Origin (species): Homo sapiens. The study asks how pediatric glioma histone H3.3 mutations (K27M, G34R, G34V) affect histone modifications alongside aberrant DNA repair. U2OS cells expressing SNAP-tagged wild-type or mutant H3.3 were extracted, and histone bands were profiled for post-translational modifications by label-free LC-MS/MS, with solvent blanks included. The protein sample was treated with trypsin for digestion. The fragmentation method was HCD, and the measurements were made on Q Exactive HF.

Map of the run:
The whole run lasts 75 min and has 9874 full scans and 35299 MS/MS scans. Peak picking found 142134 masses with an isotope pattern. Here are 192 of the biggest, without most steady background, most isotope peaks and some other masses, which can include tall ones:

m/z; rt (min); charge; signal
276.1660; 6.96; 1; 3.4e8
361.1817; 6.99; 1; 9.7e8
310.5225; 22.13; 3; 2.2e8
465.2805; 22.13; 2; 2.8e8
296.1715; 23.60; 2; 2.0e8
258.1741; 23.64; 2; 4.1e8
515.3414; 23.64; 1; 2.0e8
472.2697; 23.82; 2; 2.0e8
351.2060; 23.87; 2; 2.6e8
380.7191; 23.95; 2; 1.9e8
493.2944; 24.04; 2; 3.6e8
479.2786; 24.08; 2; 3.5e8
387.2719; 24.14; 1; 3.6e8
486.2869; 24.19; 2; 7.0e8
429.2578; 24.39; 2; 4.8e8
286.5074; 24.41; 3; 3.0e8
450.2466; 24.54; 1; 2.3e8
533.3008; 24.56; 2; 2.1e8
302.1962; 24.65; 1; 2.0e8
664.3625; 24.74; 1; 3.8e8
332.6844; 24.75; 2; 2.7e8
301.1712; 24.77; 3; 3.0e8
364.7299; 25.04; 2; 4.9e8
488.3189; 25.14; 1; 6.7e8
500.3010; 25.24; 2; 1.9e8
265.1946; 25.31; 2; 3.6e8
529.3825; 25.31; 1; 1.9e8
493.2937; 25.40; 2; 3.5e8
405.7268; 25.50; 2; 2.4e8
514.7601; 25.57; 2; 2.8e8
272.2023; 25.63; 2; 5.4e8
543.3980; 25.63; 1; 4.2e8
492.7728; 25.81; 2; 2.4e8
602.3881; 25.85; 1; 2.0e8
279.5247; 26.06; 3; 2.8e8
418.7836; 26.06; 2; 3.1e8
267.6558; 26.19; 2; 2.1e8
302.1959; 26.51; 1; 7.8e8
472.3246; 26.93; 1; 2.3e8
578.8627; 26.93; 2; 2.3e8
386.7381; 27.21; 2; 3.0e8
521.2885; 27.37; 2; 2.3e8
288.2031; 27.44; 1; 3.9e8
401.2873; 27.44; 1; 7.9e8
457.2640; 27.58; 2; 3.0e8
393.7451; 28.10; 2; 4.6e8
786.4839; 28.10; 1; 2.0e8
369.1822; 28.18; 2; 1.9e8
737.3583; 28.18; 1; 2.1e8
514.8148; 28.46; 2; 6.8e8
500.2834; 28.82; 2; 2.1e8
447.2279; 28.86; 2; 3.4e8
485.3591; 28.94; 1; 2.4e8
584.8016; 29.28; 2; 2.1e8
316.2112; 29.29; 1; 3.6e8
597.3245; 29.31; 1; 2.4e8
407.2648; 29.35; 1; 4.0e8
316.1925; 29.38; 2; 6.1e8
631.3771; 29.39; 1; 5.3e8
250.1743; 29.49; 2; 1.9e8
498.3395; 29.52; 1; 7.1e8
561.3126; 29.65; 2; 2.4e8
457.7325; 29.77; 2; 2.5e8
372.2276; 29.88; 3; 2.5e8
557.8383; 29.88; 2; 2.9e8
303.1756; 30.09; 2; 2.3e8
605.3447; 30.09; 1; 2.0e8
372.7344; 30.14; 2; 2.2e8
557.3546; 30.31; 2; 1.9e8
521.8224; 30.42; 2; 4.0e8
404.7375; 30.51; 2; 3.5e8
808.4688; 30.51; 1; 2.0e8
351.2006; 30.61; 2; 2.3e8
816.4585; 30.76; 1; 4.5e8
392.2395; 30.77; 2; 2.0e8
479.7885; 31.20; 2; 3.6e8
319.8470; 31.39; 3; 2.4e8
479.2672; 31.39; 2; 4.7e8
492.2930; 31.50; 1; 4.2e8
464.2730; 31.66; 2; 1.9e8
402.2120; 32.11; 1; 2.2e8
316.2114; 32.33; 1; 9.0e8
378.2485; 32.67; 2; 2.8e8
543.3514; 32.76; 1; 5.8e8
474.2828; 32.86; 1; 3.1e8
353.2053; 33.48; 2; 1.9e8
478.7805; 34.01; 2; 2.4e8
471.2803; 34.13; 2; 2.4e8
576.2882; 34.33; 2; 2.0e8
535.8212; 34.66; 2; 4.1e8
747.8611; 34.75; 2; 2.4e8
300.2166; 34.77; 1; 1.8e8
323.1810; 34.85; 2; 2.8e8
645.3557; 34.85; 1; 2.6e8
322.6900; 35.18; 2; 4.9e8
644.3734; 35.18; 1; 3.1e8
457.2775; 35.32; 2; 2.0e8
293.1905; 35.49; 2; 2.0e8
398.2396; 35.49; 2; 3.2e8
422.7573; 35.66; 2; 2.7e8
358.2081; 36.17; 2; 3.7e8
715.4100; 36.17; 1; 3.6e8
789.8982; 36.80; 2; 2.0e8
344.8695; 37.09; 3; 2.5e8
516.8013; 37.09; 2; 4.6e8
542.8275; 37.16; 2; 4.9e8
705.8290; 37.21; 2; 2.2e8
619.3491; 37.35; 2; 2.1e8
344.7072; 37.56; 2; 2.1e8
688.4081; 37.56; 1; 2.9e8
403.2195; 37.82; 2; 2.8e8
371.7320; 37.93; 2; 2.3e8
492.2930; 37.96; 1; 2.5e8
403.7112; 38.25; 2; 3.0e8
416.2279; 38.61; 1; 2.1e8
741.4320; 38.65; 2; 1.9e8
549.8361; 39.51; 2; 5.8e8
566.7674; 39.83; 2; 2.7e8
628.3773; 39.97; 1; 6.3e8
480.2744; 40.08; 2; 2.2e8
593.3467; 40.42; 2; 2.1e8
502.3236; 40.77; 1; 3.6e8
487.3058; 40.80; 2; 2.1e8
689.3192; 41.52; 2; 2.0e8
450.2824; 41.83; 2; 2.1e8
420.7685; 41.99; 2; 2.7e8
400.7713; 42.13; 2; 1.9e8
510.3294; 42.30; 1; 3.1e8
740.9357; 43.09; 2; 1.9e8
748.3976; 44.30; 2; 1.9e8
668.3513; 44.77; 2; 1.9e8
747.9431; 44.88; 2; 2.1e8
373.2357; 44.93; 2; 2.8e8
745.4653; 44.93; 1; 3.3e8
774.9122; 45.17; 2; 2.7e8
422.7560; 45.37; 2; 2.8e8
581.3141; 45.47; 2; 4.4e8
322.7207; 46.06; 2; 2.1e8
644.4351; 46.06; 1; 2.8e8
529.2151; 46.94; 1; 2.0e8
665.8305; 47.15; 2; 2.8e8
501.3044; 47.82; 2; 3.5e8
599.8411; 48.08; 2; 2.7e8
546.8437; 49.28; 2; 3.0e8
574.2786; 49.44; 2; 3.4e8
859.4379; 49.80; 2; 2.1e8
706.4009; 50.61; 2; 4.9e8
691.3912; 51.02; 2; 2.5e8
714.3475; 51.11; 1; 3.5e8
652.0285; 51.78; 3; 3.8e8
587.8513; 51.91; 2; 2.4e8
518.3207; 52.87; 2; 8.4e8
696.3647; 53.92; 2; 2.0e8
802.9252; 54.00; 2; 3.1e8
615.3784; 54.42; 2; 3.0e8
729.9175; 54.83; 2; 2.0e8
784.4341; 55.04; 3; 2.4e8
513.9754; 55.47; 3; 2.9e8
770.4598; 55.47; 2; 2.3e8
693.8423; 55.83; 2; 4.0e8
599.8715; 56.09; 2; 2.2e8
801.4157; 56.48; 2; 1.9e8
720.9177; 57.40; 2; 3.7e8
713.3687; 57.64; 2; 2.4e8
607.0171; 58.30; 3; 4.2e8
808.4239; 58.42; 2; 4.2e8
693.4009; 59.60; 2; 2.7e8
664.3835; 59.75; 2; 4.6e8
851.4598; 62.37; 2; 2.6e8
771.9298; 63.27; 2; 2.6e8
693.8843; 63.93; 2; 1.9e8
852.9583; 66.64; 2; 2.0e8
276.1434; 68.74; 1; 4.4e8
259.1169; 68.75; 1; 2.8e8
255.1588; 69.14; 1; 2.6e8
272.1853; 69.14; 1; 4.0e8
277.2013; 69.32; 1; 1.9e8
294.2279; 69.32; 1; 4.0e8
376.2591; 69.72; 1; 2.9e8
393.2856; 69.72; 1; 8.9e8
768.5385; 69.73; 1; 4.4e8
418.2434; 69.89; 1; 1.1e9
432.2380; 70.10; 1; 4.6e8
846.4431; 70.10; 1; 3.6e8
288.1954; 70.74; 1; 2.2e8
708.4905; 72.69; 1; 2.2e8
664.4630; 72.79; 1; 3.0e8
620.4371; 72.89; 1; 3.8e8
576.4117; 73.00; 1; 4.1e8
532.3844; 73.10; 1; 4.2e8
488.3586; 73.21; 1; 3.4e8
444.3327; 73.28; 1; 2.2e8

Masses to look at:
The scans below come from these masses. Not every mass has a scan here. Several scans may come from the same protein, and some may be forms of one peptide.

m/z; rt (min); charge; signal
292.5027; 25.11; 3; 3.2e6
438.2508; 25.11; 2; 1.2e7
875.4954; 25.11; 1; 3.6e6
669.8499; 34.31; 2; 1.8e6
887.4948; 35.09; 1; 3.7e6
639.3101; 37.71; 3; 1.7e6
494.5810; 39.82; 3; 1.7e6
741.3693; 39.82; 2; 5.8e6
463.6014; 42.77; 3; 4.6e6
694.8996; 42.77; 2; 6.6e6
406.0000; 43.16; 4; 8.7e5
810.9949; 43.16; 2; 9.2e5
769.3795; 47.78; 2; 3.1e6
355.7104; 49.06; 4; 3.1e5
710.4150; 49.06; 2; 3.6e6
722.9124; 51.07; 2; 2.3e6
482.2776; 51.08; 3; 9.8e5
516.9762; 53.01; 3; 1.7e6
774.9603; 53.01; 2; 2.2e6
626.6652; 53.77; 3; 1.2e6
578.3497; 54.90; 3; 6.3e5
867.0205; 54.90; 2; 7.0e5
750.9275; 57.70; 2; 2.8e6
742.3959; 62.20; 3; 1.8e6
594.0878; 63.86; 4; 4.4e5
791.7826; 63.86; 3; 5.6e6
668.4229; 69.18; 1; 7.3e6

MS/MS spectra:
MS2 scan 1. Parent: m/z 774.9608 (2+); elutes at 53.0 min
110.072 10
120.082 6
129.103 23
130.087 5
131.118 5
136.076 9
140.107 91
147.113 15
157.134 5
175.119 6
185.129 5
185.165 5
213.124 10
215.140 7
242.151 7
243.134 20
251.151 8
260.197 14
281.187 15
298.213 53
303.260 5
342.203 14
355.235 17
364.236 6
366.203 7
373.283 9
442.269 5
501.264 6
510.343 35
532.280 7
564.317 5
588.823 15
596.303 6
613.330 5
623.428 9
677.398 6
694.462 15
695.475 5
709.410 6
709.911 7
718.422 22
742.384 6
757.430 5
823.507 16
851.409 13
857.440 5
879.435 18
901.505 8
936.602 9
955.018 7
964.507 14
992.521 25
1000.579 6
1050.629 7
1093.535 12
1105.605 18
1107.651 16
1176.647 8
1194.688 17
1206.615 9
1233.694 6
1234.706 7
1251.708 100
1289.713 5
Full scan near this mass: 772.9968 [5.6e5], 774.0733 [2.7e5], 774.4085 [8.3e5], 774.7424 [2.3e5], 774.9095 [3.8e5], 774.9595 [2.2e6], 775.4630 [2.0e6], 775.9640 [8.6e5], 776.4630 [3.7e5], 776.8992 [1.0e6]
Fragment assignments: y12 = 1251.71; b2 = 298.21; y4 = 510.34; y1-H2O = 129.10; y13^2 = 718.42; int(LE) = 243.13; b3 = 355.24; y11 = 1194.69; y7 = 823.51; y10 = 1107.65; b2-NH3 = 281.19; y1 = 147.11; b11^2 = 588.82; y6 = 694.46; y2 = 260.20; immonium H = 110.07; y3 = 373.28; y5 = 623.43; y8 = 936.60; int(IH) = 251.15; b11 = 1176.65; y13-NH3^2 = 709.91; int(LE-CO) = 215.14; y12-H2O 13C = 1234.71; int(K[+56.0262]G) = 242.15; y9 = 1050.63; y13-H2O^2 = 709.41; int(IHI) = 364.24; y12-H2O = 1233.69; b6-NH3 = 596.30; y1-NH3 = 130.09; int(AI-CO) = 157.13; b6 = 613.33; b12 = 1289.71; b4 = 442.27; int(AI) = 185.13
Suggested sequence: LK[+56.0262]GSGNLEAIHIIK
Est. probability: 90%
From: T-complex protein 1 subunit beta (CCT2, P78371)

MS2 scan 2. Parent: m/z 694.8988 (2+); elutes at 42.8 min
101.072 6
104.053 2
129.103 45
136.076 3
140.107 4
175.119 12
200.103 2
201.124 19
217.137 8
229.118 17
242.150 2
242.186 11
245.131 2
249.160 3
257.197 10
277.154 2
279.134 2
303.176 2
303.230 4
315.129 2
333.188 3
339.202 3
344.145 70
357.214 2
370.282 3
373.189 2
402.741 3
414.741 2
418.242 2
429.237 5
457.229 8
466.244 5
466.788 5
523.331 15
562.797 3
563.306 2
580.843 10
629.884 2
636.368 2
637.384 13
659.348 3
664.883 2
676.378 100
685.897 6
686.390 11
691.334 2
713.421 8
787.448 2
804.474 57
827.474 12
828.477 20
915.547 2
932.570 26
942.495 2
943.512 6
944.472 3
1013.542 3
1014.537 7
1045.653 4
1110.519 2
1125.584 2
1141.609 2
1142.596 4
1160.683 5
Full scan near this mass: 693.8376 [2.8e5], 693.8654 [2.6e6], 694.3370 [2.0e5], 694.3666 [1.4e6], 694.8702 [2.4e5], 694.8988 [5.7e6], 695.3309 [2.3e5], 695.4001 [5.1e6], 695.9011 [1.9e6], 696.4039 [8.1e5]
Fragment assignments: y5 = 676.38; b3 = 344.15; y6 = 804.47; y7 = 932.57; a2 = 201.12; b2 = 229.12; y8^2 = 523.33; y10^2 = 637.38; y1 = 175.12; int(LK) = 242.19; prec-NH3^2 = 686.39; y9^2 = 580.84; int(KK) = 257.20; b4 = 457.23; b6 = 713.42; immonium Q = 101.07; prec-H2O^2 = 685.90; y9 = 1160.68; y7^2 = 466.79; y3 = 466.24; a4 = 429.24; y8 = 1045.65; int(IY-CO) = 249.16; y6^2 = 402.74; immonium Y = 136.08; y5-NH3 = 659.35; int(LKK) = 370.28; b6^2 = 357.21; y6-NH3 = 787.45; y2 = 303.18; y7-NH3 = 915.55; int(IY) = 277.15
Suggested sequence: DLDLKKPIYQR
Est. probability: 99%
From: S-adenosylmethionine synthase isoform type-2 (MAT2A, P31153)

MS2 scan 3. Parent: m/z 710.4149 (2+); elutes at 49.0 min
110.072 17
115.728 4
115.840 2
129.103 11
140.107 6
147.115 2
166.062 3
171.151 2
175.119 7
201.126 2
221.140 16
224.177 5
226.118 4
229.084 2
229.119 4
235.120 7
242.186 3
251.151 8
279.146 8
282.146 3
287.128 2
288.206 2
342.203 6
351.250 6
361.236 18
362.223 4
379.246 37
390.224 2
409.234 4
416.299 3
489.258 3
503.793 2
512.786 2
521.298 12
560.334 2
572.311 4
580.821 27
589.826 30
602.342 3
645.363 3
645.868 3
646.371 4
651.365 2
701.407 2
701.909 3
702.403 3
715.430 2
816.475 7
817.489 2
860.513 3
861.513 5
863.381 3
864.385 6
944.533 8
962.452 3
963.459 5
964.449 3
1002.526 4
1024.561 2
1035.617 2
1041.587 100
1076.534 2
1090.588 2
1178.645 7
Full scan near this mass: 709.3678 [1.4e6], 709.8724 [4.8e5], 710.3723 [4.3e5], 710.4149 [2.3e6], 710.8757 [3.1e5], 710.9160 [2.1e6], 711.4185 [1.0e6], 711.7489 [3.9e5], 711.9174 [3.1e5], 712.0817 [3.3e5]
Fragment assignments: y9 = 1041.59; b3 = 379.25; y10^2 = 589.83; y10-H2O^2 = 580.82; b3-H2O = 361.24; immonium H = 110.07; y9^2 = 521.30; y8 = 944.53; int(IH) = 251.15; y1 = 175.12; int(HP) = 235.12; y7 = 816.48; y10 = 1178.65; a3 = 351.25; b2-H2O = 224.18; b3-NH3 = 362.22; int(PQ) = 226.12; y11^2 = 646.37; y4 = 489.26; y5 = 602.34; b2 = 242.19; prec-NH3^2 = 701.91; y6 = 715.43; y9-NH3 = 1024.56; y9-NH3^2 = 512.79; prec-H2O^2 = 701.41
Suggested sequence: KIHPQTIIAGWR
Est. probability: 99%
From: T-complex protein 1 subunit beta (CCT2, P78371)

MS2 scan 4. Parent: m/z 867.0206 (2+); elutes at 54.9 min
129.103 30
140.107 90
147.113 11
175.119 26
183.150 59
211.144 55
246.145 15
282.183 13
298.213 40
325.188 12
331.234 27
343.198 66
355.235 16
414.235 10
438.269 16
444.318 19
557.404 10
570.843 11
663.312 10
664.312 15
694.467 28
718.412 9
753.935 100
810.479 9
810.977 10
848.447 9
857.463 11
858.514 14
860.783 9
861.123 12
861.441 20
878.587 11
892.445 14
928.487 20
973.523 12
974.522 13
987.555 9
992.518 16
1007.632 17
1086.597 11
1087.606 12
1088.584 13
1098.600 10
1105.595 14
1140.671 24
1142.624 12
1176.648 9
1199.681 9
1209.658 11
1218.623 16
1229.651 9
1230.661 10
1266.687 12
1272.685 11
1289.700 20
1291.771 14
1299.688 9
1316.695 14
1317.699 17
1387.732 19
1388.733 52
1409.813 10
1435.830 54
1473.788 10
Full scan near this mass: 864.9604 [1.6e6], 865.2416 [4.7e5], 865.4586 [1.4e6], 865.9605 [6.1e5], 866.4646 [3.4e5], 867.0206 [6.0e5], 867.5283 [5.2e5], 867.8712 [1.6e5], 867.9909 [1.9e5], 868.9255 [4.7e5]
Compared with scan 1, the neutral mass is about 184.12 Da heavier. The peaks in common include scan 1's b2, b3, b11 and y1. Moved by the same mass: that scan's y2 to 444.32 (y3 here), y3 to 557.40 (y4 here), y4 to 694.47 (y5 here), y6 to 878.59 (y7 here), y7 to 1007.63 (y8 here).
Fragment assignments: y13 = 1435.83; b2 = 298.21; y1-H2O = 129.10; y5 = 694.47; y2 = 331.23; y3 = 444.32; y8 = 1007.63; b3 = 355.24; prec-NH3^2 = 858.51; y11 = 1291.77; y1 = 147.11; b12-NH3 = 1272.69; y7 = 878.59; y4 = 557.40; y14^2 13C = 810.98; y14^2 = 810.48; b11 = 1176.65; y13^2 = 718.41
Suggested sequence: LK[+56.0262]GSGNLEAIHIIK[+56.0262]K
Est. probability: 90%
From: T-complex protein 1 subunit beta (CCT2, P78371)

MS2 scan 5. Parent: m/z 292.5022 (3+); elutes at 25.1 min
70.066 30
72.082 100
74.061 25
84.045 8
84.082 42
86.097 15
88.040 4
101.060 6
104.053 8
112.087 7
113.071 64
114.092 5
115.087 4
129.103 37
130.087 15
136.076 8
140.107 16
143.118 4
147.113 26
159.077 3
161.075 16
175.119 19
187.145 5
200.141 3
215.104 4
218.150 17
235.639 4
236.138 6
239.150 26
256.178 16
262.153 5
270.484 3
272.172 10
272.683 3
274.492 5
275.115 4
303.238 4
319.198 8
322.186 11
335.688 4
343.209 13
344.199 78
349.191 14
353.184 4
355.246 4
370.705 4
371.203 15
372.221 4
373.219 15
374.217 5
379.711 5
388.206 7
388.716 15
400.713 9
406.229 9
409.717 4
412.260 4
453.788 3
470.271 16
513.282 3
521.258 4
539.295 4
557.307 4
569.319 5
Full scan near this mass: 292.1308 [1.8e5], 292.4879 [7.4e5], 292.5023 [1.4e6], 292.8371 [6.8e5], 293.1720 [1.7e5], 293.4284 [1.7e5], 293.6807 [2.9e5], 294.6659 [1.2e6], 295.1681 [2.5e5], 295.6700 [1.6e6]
Fragment assignments: immonium V = 72.08; immonium K-NH3 = 84.08; y1-H2O = 129.10; y1 = 147.11; b2-NH3 = 239.15; y1^2 = 74.06; y2 = 218.15; b2 = 256.18; b4 = 470.27; int(RVD) = 371.20; y1-NH3 = 130.09; y7^2 = 388.72; y4 = 406.23; y3 = 319.20; immonium R-NH3 = 112.09; y7-H2O^2 = 379.71; b3 = 355.25; immonium D = 88.04; b4^2 = 235.64; b5 = 557.31; y5 = 521.26; b5-H2O = 539.30; y2-H2O = 200.14
Suggested sequence: VRVDSTAK
Est. probability: 99%
From: T-complex protein 1 subunit beta (CCT2, P78371)

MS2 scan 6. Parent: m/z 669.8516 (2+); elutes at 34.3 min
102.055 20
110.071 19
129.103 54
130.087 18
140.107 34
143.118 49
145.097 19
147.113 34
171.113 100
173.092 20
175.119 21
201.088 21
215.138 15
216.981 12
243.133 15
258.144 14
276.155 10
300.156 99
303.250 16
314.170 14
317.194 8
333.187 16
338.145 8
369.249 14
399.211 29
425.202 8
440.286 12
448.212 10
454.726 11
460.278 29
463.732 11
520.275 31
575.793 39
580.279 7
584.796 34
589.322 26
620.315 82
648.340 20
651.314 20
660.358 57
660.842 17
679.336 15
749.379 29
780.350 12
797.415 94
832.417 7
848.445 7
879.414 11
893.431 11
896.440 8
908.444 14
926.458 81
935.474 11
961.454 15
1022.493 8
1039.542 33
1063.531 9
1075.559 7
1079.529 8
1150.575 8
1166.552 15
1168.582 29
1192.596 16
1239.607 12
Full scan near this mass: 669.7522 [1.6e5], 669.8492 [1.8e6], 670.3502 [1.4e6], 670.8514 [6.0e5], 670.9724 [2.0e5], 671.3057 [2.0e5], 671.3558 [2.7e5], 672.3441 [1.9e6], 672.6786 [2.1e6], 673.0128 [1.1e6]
Fragment assignments: b2 = 171.11; b3 = 300.16; y6 = 797.42; y10^2 = 620.32; y7 = 926.46; y5 = 660.36; y1-H2O = 129.10; a2 = 143.12; y9-H2O^2 = 575.79; y9^2 = 584.80; y1 = 147.11; y8 = 1039.54; y8^2 = 520.28; y6^2 = 399.21; y9 = 1168.58; y3 = 460.28; y4 = 589.32; int(AE) = 201.09; int(AE-CO) = 173.09; immonium E = 102.06; immonium H = 110.07; y1-NH3 = 130.09; prec-H2O^2 = 660.84; b10 = 1192.60; int(EI) = 243.13; int(EI-CO) = 215.14; b6 = 679.34; y2-H2O = 258.14; int(EK[+56.0262]) = 314.17; y7-H2O = 908.44; y10 = 1239.61; b8 = 879.41; y7^2 = 463.73; y7-H2O^2 = 454.73; y2 = 276.16; b9 = 1063.53; int(EHA) = 338.15; y9-H2O = 1150.58
Suggested sequence: VAEIEHAEK[+56.0262]EK
Est. probability: 90%
From: T-complex protein 1 subunit beta (CCT2, P78371)

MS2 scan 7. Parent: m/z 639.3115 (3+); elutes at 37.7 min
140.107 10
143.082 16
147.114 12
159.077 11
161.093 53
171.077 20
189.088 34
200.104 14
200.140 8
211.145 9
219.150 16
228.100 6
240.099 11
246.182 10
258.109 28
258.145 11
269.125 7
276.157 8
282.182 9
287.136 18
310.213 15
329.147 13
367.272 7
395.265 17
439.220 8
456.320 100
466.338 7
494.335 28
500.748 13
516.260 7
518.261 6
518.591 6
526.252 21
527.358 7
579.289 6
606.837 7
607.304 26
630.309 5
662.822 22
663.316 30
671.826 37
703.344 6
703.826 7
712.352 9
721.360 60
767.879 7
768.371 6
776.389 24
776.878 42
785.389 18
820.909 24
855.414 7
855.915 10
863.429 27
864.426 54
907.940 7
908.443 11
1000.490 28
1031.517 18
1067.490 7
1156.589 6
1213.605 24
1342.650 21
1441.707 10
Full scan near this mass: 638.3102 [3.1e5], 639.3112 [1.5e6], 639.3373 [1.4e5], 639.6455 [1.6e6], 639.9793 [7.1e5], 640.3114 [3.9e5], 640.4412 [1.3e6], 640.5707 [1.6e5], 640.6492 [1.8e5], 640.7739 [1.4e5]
Fragment assignments: y13^2 = 721.36; y16^2 = 864.43; a2 = 161.09; y14-NH3^2 = 776.88; y12^2 = 671.83; b2 = 189.09; y5 = 663.32; b3-H2O = 258.11; y8 = 1000.49; y7 = 863.43; y11^2 = 607.30; y15^2 = 820.91; y11 = 1213.61; y12-H2O^2 = 662.82; y12 = 1342.65; y4 = 526.25; b2-H2O = 171.08; y14^2 = 785.39; int(SAQ) = 287.14; int(AQ) = 200.10; y8^2 = 500.75; b4-H2O = 329.15; y1 = 147.11; y2-H2O = 258.15; int(SA) = 159.08; y17^2 13C = 908.44; y13 = 1441.71; y16-NH3^2 = 855.92; y13-H2O^2 = 712.35; y3 = 439.22; y2 = 276.16; y17^2 = 907.94; y16-H2O^2 = 855.41; int(SAQ-H2O) = 269.13; y10 = 1156.59
Suggested sequence: TSSAQVEGGVHSLHSYEK
Est. probability: 99%
From: Inosine-5'-monophosphate dehydrogenase 2 (IMPDH2, P12268)

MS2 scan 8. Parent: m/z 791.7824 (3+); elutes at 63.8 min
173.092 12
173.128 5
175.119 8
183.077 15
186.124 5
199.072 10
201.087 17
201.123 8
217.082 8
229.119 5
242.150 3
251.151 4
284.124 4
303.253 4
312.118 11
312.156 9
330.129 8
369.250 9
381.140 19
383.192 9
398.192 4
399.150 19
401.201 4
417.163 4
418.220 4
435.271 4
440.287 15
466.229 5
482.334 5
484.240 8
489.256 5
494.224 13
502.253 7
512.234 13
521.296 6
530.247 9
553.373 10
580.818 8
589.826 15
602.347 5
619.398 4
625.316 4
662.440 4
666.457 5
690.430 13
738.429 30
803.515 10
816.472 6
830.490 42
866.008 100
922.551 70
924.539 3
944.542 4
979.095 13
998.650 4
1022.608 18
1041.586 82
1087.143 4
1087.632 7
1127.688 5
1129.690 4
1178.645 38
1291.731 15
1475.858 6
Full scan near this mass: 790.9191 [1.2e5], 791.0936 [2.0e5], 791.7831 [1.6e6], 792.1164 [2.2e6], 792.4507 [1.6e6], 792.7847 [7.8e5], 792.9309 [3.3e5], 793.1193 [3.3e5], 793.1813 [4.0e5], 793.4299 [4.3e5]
Compared with scan 3, the neutral mass is about 953.51 Da heavier. Shared peaks include scan 3's y4, y5, y7, y8, y9, y9^2, y10 and y10^2.
Fragment assignments: y14^2 = 866.01; y9 = 1041.59; y15^2 = 922.55; y13^2 = 830.49; y10 = 1178.65; y12^2 = 738.43; b4-H2O = 399.15; y17^2 = 1022.61; b2 = 201.09; int(AK[+56.0262]K[+56.0262]) = 440.29; y11 = 1291.73; y10^2 = 589.83; b2-H2O = 183.08; y16^2 = 979.10; b5-H2O = 512.23; a2 = 173.09; b3-H2O = 312.12; int(IAK[+56.0262]K[+56.0262]) = 553.37; int(ES-H2O) = 199.07; b5 = 530.25; int(K[+56.0262]K[+56.0262]) = 369.25; int(ES) = 217.08; int(SL) = 201.12; y1 = 175.12; y10-H2O^2 = 580.82; b3 = 330.13; a5 = 502.25; y12 = 1475.86; y7 = 816.47; y9^2 = 521.30; y4 = 489.26; int(SL-CO) = 173.13; y5 = 602.35; int(K[+56.0262]K[+56.0262]I) = 482.33; y8 = 944.54; int(K[+56.0262]IH) = 435.27; b4 = 417.16; int(IH) = 251.15; b6-H2O = 625.32; int(K[+56.0262]K[+56.0262]IH) = 619.40; y3 = 418.22; int(AESL) = 401.20; int(IAG) = 242.15
Suggested sequence: EAESLIAK[+56.0262]K[+56.0262]IHPQTIIAGWR
Est. probability: 90%
From: T-complex protein 1 subunit beta (CCT2, P78371)

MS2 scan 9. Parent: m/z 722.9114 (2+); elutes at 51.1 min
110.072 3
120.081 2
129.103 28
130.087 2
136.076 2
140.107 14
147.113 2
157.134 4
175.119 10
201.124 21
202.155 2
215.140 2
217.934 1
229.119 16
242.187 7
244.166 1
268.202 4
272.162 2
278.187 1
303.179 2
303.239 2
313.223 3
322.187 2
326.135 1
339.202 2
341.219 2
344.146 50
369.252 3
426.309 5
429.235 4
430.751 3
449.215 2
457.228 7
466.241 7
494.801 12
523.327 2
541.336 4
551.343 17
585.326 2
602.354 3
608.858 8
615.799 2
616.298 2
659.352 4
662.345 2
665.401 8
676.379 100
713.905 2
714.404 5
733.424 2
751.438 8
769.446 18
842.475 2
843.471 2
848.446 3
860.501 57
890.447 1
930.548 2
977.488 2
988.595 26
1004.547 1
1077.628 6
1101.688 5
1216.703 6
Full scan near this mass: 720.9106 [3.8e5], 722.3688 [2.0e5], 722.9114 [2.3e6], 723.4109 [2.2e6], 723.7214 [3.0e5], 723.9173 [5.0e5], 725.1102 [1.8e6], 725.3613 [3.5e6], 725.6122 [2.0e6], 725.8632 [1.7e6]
Compared with scan 2, this peptide measures about 56.03 Da heavier. Recurring here: scan 2's b2, b3, b4, y1, y2, y3 and y5. Shifted by that mass, divided by the ion's charge: scan 2's b6 to 769.45, y6 to 860.50, y6^2 to 430.75, y7 to 988.60, y7^2 to 494.80.
Fragment assignments: y5 = 676.38; y6 = 860.50; b3 = 344.15; y7 = 988.60; a2 = 201.12; b6 = 769.45; y8^2 = 551.34; b2 = 229.12; y7^2 = 494.80; y1 = 175.12; b6-H2O = 751.44; y10^2 = 665.40; y9^2 = 608.86; int(LK) = 242.19; y3 = 466.24; b4 = 457.23; y9 = 1216.70; int(LKK[+56.0262]) = 426.31; y8 = 1101.69; prec-NH3^2 = 714.40; a4 = 429.24; int(DLKK[+56.0262]) = 541.34; y5-NH3 = 659.35; int(KK[+56.0262]) = 313.22; y6^2 = 430.75; prec-H2O^2 = 713.91; y2 = 303.18; b5 = 585.33; y6-NH3 = 843.47; immonium Y = 136.08; y3-NH3 = 449.22; b3-H2O = 326.14
Suggested sequence: DLDLKK[+56.0262]PIYQR
Est. probability: 90%
From: S-adenosylmethionine synthase isoform type-2 (MAT2A, P31153)

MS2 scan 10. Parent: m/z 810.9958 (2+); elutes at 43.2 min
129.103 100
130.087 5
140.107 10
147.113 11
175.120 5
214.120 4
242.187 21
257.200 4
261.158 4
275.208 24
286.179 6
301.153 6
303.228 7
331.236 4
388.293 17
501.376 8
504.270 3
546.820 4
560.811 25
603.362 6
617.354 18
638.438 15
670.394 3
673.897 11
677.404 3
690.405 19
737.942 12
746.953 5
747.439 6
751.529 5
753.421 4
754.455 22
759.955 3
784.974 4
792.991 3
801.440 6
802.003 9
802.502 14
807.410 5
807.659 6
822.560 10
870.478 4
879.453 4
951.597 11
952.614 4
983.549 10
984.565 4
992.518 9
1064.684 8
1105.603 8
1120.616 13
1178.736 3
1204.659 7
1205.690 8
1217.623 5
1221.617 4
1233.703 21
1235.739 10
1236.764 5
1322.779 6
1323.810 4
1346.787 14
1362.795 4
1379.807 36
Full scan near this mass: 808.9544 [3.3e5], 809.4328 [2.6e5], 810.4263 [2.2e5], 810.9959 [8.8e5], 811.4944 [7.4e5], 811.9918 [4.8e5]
Fragment assignments: y1-H2O = 129.10; y13 = 1379.81; b11^2 = 560.81; y2 = 275.21; y14^2 = 754.46; b2 = 242.19; b12 = 1233.70; y13^2 = 690.41; b12^2 = 617.35; y3 = 388.29; y5 = 638.44; b13 = 1346.79; b11 = 1120.62; b14^2 = 737.94; y1 = 147.11; b13^2 = 673.90; y8 = 951.60; y11 = 1235.74; b10 = 983.55; y7 = 822.56; y9 = 1064.68; y4 = 501.38; y12 = 1322.78; y6 = 751.53; y1-NH3 = 130.09; y2-H2O = 257.20; y13-NH3 = 1362.80; b9 = 870.48; y10 = 1178.74; b7 = 670.39
Suggested sequence: LKGSGNLEAIHIIKK
Est. probability: 99%
From: T-complex protein 1 subunit beta (CCT2, P78371)

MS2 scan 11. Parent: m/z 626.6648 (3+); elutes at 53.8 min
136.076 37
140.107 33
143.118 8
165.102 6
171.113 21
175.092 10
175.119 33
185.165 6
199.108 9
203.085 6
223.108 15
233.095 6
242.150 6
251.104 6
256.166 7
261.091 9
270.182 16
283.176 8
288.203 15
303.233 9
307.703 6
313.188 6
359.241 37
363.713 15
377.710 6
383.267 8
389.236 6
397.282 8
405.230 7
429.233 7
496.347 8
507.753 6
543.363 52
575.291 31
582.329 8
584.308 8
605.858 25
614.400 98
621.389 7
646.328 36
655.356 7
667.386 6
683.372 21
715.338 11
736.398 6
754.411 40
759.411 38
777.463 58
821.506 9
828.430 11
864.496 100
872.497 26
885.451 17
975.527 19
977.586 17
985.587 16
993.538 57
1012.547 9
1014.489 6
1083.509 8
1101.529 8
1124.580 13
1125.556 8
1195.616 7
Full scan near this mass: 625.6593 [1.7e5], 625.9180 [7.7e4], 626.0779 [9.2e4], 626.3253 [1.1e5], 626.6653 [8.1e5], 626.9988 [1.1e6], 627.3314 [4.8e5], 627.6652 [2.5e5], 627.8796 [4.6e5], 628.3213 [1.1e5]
Fragment assignments: y7 = 864.50; y5 = 614.40; y6 = 777.46; y8 = 993.54; y4 = 543.36; b8 = 754.41; immonium Y = 136.08; y3 = 359.24; y1 = 175.12; b7 = 683.37; a2 = 171.11; y8-H2O = 975.53; b9 = 885.45; int(SY-CO) = 223.11; y2 = 288.20; y9 = 1124.58; int(AM-CO) = 175.09; int(ME) = 261.09; b2 = 199.11; b11 = 1101.53; b6 = 584.31; b11-H2O = 1083.51; int(PGKEAV) = 582.33; int(PGK) = 283.18; int(AK[+56.0262]) = 256.17; y10 = 1195.62; b8^2 = 377.71; b8-H2O = 736.40; y5^2 = 307.70; b10 = 1014.49; y6^2 = 389.24; int(AVA) = 242.15; b10^2 = 507.75; int(SY) = 251.10; int(AM) = 203.09; int(ME-CO) = 233.10
Suggested sequence: TPGKEAVAMESYAK[+56.0262]ALR
Est. probability: 90%
From: T-complex protein 1 subunit beta (CCT2, P78371)

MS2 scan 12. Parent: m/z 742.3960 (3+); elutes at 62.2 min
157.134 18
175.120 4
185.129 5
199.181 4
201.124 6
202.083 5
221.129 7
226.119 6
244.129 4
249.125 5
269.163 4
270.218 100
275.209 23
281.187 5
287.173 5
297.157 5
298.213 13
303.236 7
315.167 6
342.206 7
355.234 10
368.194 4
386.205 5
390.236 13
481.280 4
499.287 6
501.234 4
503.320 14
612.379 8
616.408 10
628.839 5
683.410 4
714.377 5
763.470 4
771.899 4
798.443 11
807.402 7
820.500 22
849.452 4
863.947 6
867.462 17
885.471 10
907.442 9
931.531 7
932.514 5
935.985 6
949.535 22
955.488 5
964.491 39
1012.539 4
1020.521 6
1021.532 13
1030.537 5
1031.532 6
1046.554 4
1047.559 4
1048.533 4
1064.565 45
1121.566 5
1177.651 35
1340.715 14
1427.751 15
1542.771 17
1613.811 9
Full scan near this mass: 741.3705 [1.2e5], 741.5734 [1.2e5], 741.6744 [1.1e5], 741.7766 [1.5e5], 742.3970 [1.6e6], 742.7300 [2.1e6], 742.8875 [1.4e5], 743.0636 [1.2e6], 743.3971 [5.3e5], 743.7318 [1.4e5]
Fragment assignments: a2 = 270.22; y9 = 1064.57; y18^2 = 964.49; y10 = 1177.65; y2 = 275.21; y8 = 949.54; y7 = 820.50; a1 = 157.13; y13 = 1542.77; b9-H2O = 867.46; y12 = 1427.75; y11 = 1340.72; y4 = 503.32; y3 = 390.24; b2 = 298.21; b8 = 798.44; y5 = 616.41; b3 = 355.23; b9 = 885.47; y14 = 1613.81; b6 = 612.38; y14^2 = 807.40; y8-H2O = 931.53; b7^2 = 342.21; int(SL) = 201.12; b19-NH3^2 = 1031.53; int(LGGS) = 315.17; b5 = 499.29; y15^2 = 863.95; y17^2 = 935.99; int(GGS) = 202.08; y18-H2O^2 = 955.49; y12^2 = 714.38; b1 = 185.13; y8-NH3 = 932.51; b10-H2O = 1030.54; b2-NH3 = 281.19; b10 = 1048.53; y6 = 763.47; y13^2 = 771.90; int(DK) = 244.13; b7 = 683.41; y9-H2O 13C = 1047.56; b5-H2O = 481.28; y9-H2O = 1046.55
Suggested sequence: [+56.0262]-KLGGSLADSYLDEGFLLDKK
Est. probability: 90%
From: T-complex protein 1 subunit beta (CCT2, P78371)

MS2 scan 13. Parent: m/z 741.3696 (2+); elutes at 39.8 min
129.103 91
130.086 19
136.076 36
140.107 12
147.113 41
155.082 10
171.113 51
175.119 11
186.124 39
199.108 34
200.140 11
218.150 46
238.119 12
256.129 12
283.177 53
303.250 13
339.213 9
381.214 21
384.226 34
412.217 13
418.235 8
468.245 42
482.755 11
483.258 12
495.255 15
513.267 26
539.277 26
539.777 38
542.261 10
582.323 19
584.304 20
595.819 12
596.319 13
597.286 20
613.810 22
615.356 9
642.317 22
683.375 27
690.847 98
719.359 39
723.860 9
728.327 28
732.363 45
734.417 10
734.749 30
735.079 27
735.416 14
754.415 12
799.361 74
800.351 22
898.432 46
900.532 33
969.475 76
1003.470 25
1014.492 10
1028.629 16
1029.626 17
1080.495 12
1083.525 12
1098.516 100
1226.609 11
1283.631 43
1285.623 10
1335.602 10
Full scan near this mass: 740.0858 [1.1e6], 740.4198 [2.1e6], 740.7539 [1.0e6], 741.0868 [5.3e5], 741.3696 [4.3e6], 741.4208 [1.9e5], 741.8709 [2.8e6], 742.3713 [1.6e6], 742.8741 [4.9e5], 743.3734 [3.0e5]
Compared with scan 11, this peptide measures about 396.25 Da lighter. Shared peaks include scan 11's b2, b6, b7, b8 and b10. Moved by the same mass: that scan's y4 to 147.11 (y1 here), y5 to 218.15 (y2 here), y6 to 381.21 (y3 here), y7 to 468.25 (y4 here), y8 to 597.29 (y5 here).
Fragment assignments: y10 = 1098.52; y13^2 = 690.85; y1-H2O = 129.10; y9 = 969.48; y7 = 799.36; int(PGK) = 283.18; a2 = 171.11; y2 = 218.15; y8 = 898.43; prec-H2O^2 = 732.36; y12 = 1283.63; y4 = 468.25; y1 = 147.11; int(GK) = 186.12; immonium Y = 136.08; b4 = 384.23; b2 = 199.11; y6 = 728.33; b7 = 683.38; b5 = 513.27; y12^2 = 642.32; y11^2 = 613.81; y3 = 381.21; b6 = 584.30; y5 = 597.29; int(PGKEAV) = 582.32; y1-NH3 = 130.09; b5-H2O = 495.26; int(PGKE) = 412.22; b3-H2O = 238.12; b8 = 754.42; b11-H2O = 1083.53; y10-H2O = 1080.50; b3 = 256.13; int(PGKEA) = 483.26; y2-H2O = 200.14; y11 = 1226.61; b10 = 1014.49; int(PG) = 155.08; b11-H2O^2 = 542.26
Suggested sequence: TPGKEAVAMESYAK
Est. probability: 99%
From: T-complex protein 1 subunit beta (CCT2, P78371)

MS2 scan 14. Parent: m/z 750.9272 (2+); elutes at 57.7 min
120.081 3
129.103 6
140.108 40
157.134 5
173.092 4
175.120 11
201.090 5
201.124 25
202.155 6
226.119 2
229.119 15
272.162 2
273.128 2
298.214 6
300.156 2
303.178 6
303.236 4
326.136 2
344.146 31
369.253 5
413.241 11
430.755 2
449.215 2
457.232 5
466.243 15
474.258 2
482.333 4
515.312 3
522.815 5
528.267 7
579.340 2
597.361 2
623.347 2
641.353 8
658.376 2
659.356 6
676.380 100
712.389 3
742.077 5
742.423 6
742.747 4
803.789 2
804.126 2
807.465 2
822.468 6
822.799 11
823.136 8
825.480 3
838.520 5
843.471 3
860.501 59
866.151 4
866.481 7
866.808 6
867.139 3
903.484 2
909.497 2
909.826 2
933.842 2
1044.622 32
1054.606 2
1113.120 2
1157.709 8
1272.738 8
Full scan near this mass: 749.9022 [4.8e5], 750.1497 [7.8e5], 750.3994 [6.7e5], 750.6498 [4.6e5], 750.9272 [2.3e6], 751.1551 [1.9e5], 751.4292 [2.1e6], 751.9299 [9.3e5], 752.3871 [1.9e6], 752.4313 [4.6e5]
Relative to scan 9, the neutral mass is about 56.03 Da heavier. The peaks in common include that scan's b3, b4, y1, y2, y3, y5, y6 and y6^2. Shifted by that mass, divided by the ion's charge: scan 9's b5 to 641.35, b6 to 825.48, y7 to 1044.62, y7^2 to 522.82, y8 to 1157.71.
Fragment assignments: y5 = 676.38; y6 = 860.50; y7 = 1044.62; b3 = 344.15; a2 = 201.12; y3 = 466.24; b2 = 229.12; y1 = 175.12; b6^2 = 413.24; b5 = 641.35; y9 = 1272.74; y8 = 1157.71; y2 = 303.18; y5-NH3 = 659.36; int(LK[+56.0262]) = 298.21; int(K[+56.0262]K[+56.0262]) = 369.25; y7^2 = 522.82; b4 = 457.23; int(LK[+56.0262]K[+56.0262]) = 482.33; b6 = 825.48; y6-NH3 = 843.47; b6-H2O = 807.47; b5-H2O = 623.35; int(DLK[+56.0262]K[+56.0262]) = 597.36; y6^2 = 430.76; y3-NH3 = 449.22; b3-H2O = 326.14
Suggested sequence: DLDLK[+56.0262]K[+56.0262]PIYQR
Est. probability: 90%
From: S-adenosylmethionine synthase isoform type-2 (MAT2A, P31153)

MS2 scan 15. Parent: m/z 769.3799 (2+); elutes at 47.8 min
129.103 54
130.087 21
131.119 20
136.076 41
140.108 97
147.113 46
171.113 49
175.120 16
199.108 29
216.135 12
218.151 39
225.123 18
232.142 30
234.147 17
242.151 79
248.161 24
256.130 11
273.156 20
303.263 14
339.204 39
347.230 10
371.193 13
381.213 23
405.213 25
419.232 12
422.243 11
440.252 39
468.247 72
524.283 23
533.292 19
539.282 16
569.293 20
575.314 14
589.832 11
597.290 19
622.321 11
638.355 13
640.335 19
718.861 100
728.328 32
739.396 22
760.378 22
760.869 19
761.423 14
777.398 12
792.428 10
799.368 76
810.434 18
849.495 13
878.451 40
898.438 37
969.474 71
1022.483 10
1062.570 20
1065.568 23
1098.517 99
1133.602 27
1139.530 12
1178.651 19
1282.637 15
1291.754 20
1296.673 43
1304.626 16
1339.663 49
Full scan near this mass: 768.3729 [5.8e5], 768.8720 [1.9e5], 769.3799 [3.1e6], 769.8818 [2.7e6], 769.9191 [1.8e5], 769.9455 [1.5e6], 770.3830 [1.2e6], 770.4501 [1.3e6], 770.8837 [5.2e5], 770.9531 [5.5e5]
Relative to scan 13, this peptide measures about 56.02 Da heavier. The peaks in common include scan 13's y3, y4, y5, y6, y7, y8, y9 and y10. Moved by the same mass: that scan's b4 to 440.25, b5 to 569.29, b6 to 640.34, b7 to 739.40, b8 to 810.43.
Fragment assignments: y13^2 = 718.86; y10 = 1098.52; int(GK[+56.0262]) = 242.15; y7 = 799.37; y4 = 468.25; y9 = 969.47; y1-H2O = 129.10; a2 = 171.11; y12 = 1339.66; y1 = 147.11; immonium Y = 136.08; b4 = 440.25; y2 = 218.15; int(PGK[+56.0262]) = 339.20; y8 = 898.44; y6 = 728.33; b2 = 199.11; y3 = 381.21; prec-H2O^2 = 760.38; b7 = 739.40; y1-NH3 = 130.09; b5 = 569.29; y5 = 597.29; prec-NH3^2 = 760.87; b6 = 640.34; b8 = 810.43; int(PGK[+56.0262]EA) = 539.28; y11 = 1282.64; int(GK[+56.0262]E) = 371.19; int(PGK[+56.0262]EAV) = 638.36; b3 = 256.13; b6-H2O = 622.32; b4-H2O = 422.24; b8-H2O = 792.43
Suggested sequence: TPGK[+56.0262]EAVAMESYAK
Est. probability: 90%
From: T-complex protein 1 subunit beta (CCT2, P78371)

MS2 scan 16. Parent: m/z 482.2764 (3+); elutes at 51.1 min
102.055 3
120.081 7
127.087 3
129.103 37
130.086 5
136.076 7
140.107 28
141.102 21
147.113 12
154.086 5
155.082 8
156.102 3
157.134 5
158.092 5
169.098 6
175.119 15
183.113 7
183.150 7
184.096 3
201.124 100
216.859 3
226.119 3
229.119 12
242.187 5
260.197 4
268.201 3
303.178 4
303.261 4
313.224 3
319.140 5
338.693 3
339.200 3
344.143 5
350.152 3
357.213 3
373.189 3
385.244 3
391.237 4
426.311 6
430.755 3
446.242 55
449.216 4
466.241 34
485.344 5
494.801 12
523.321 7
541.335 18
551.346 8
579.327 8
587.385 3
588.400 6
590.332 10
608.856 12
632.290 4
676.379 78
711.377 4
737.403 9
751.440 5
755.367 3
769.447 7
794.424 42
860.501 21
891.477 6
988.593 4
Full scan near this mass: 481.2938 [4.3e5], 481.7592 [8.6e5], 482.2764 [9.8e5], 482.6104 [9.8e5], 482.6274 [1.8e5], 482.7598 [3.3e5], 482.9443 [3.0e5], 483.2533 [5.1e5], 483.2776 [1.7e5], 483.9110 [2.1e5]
The same neutral mass as scan 9, in a different charge state and at about the same time. Recurring here: scan 9's y3, y5, y6, y6^2, y7, y7^2, y8^2 and y9^2.
Fragment assignments: a2 = 201.12; y5 = 676.38; y3 = 466.24; y6 = 860.50; int(DLKK[+56.0262]) = 541.34; y1 = 175.12; b2 = 229.12; y9^2 = 608.86; y7^2 = 494.80; y4 = 579.33; y8^2 = 551.35; b6 = 769.45; immonium Y = 136.08; int(LKK[+56.0262]) = 426.31; b3 = 344.14; y1-NH3 = 158.09; b6-H2O = 751.44; int(LK) = 242.19; y7 = 988.59; y2 = 303.18; y3-NH3 = 449.22; y5^2 = 338.69; int(DLK) = 357.21; int(KK[+56.0262]) = 313.22; y6^2 = 430.76
Suggested sequence: DLDLKK[+56.0262]PIYQR
Est. probability: 90%
From: S-adenosylmethionine synthase isoform type-2 (MAT2A, P31153)

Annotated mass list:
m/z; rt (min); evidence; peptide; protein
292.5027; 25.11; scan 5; VRVDSTAK; CCT2
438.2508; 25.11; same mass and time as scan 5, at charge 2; VRVDSTAK; CCT2
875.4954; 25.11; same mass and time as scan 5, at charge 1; VRVDSTAK; CCT2
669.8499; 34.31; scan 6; VAEIEHAEK[+56.0262]EK; CCT2
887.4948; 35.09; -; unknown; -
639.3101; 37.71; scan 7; TSSAQVEGGVHSLHSYEK; IMPDH2
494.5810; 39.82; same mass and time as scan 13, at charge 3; TPGKEAVAMESYAK; CCT2
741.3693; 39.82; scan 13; TPGKEAVAMESYAK; CCT2
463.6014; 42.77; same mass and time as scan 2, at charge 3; DLDLKKPIYQR; MAT2A
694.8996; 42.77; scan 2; DLDLKKPIYQR; MAT2A
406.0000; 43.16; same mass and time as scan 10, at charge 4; LKGSGNLEAIHIIKK; CCT2
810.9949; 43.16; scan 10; LKGSGNLEAIHIIKK; CCT2
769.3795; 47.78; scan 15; TPGK[+56.0262]EAVAMESYAK; CCT2
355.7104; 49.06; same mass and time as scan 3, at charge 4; KIHPQTIIAGWR; CCT2
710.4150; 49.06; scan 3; KIHPQTIIAGWR; CCT2
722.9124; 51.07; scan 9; DLDLKK[+56.0262]PIYQR; MAT2A
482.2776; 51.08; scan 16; DLDLKK[+56.0262]PIYQR; MAT2A
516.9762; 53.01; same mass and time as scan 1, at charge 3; LK[+56.0262]GSGNLEAIHIIK; CCT2
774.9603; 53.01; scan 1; LK[+56.0262]GSGNLEAIHIIK; CCT2
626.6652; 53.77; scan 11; TPGKEAVAMESYAK[+56.0262]ALR; CCT2
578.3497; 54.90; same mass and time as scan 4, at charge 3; LK[+56.0262]GSGNLEAIHIIK[+56.0262]K; CCT2
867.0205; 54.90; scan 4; LK[+56.0262]GSGNLEAIHIIK[+56.0262]K; CCT2
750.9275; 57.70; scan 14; DLDLK[+56.0262]K[+56.0262]PIYQR; MAT2A
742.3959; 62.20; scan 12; [+56.0262]-KLGGSLADSYLDEGFLLDKK; CCT2
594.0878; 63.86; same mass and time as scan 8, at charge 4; EAESLIAK[+56.0262]K[+56.0262]IHPQTIIAGWR; CCT2
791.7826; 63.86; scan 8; EAESLIAK[+56.0262]K[+56.0262]IHPQTIIAGWR; CCT2
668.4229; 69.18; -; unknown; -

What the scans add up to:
- Scans 1, 3, 4, 5, 6, 8, 10, 11, 12, 13 and 15: 9 peptides of T-complex protein 1 subunit beta (CCT2, P78371). These scans cover residues 112-131, 190-223, 256-274 and 428-444 of its 535 residues.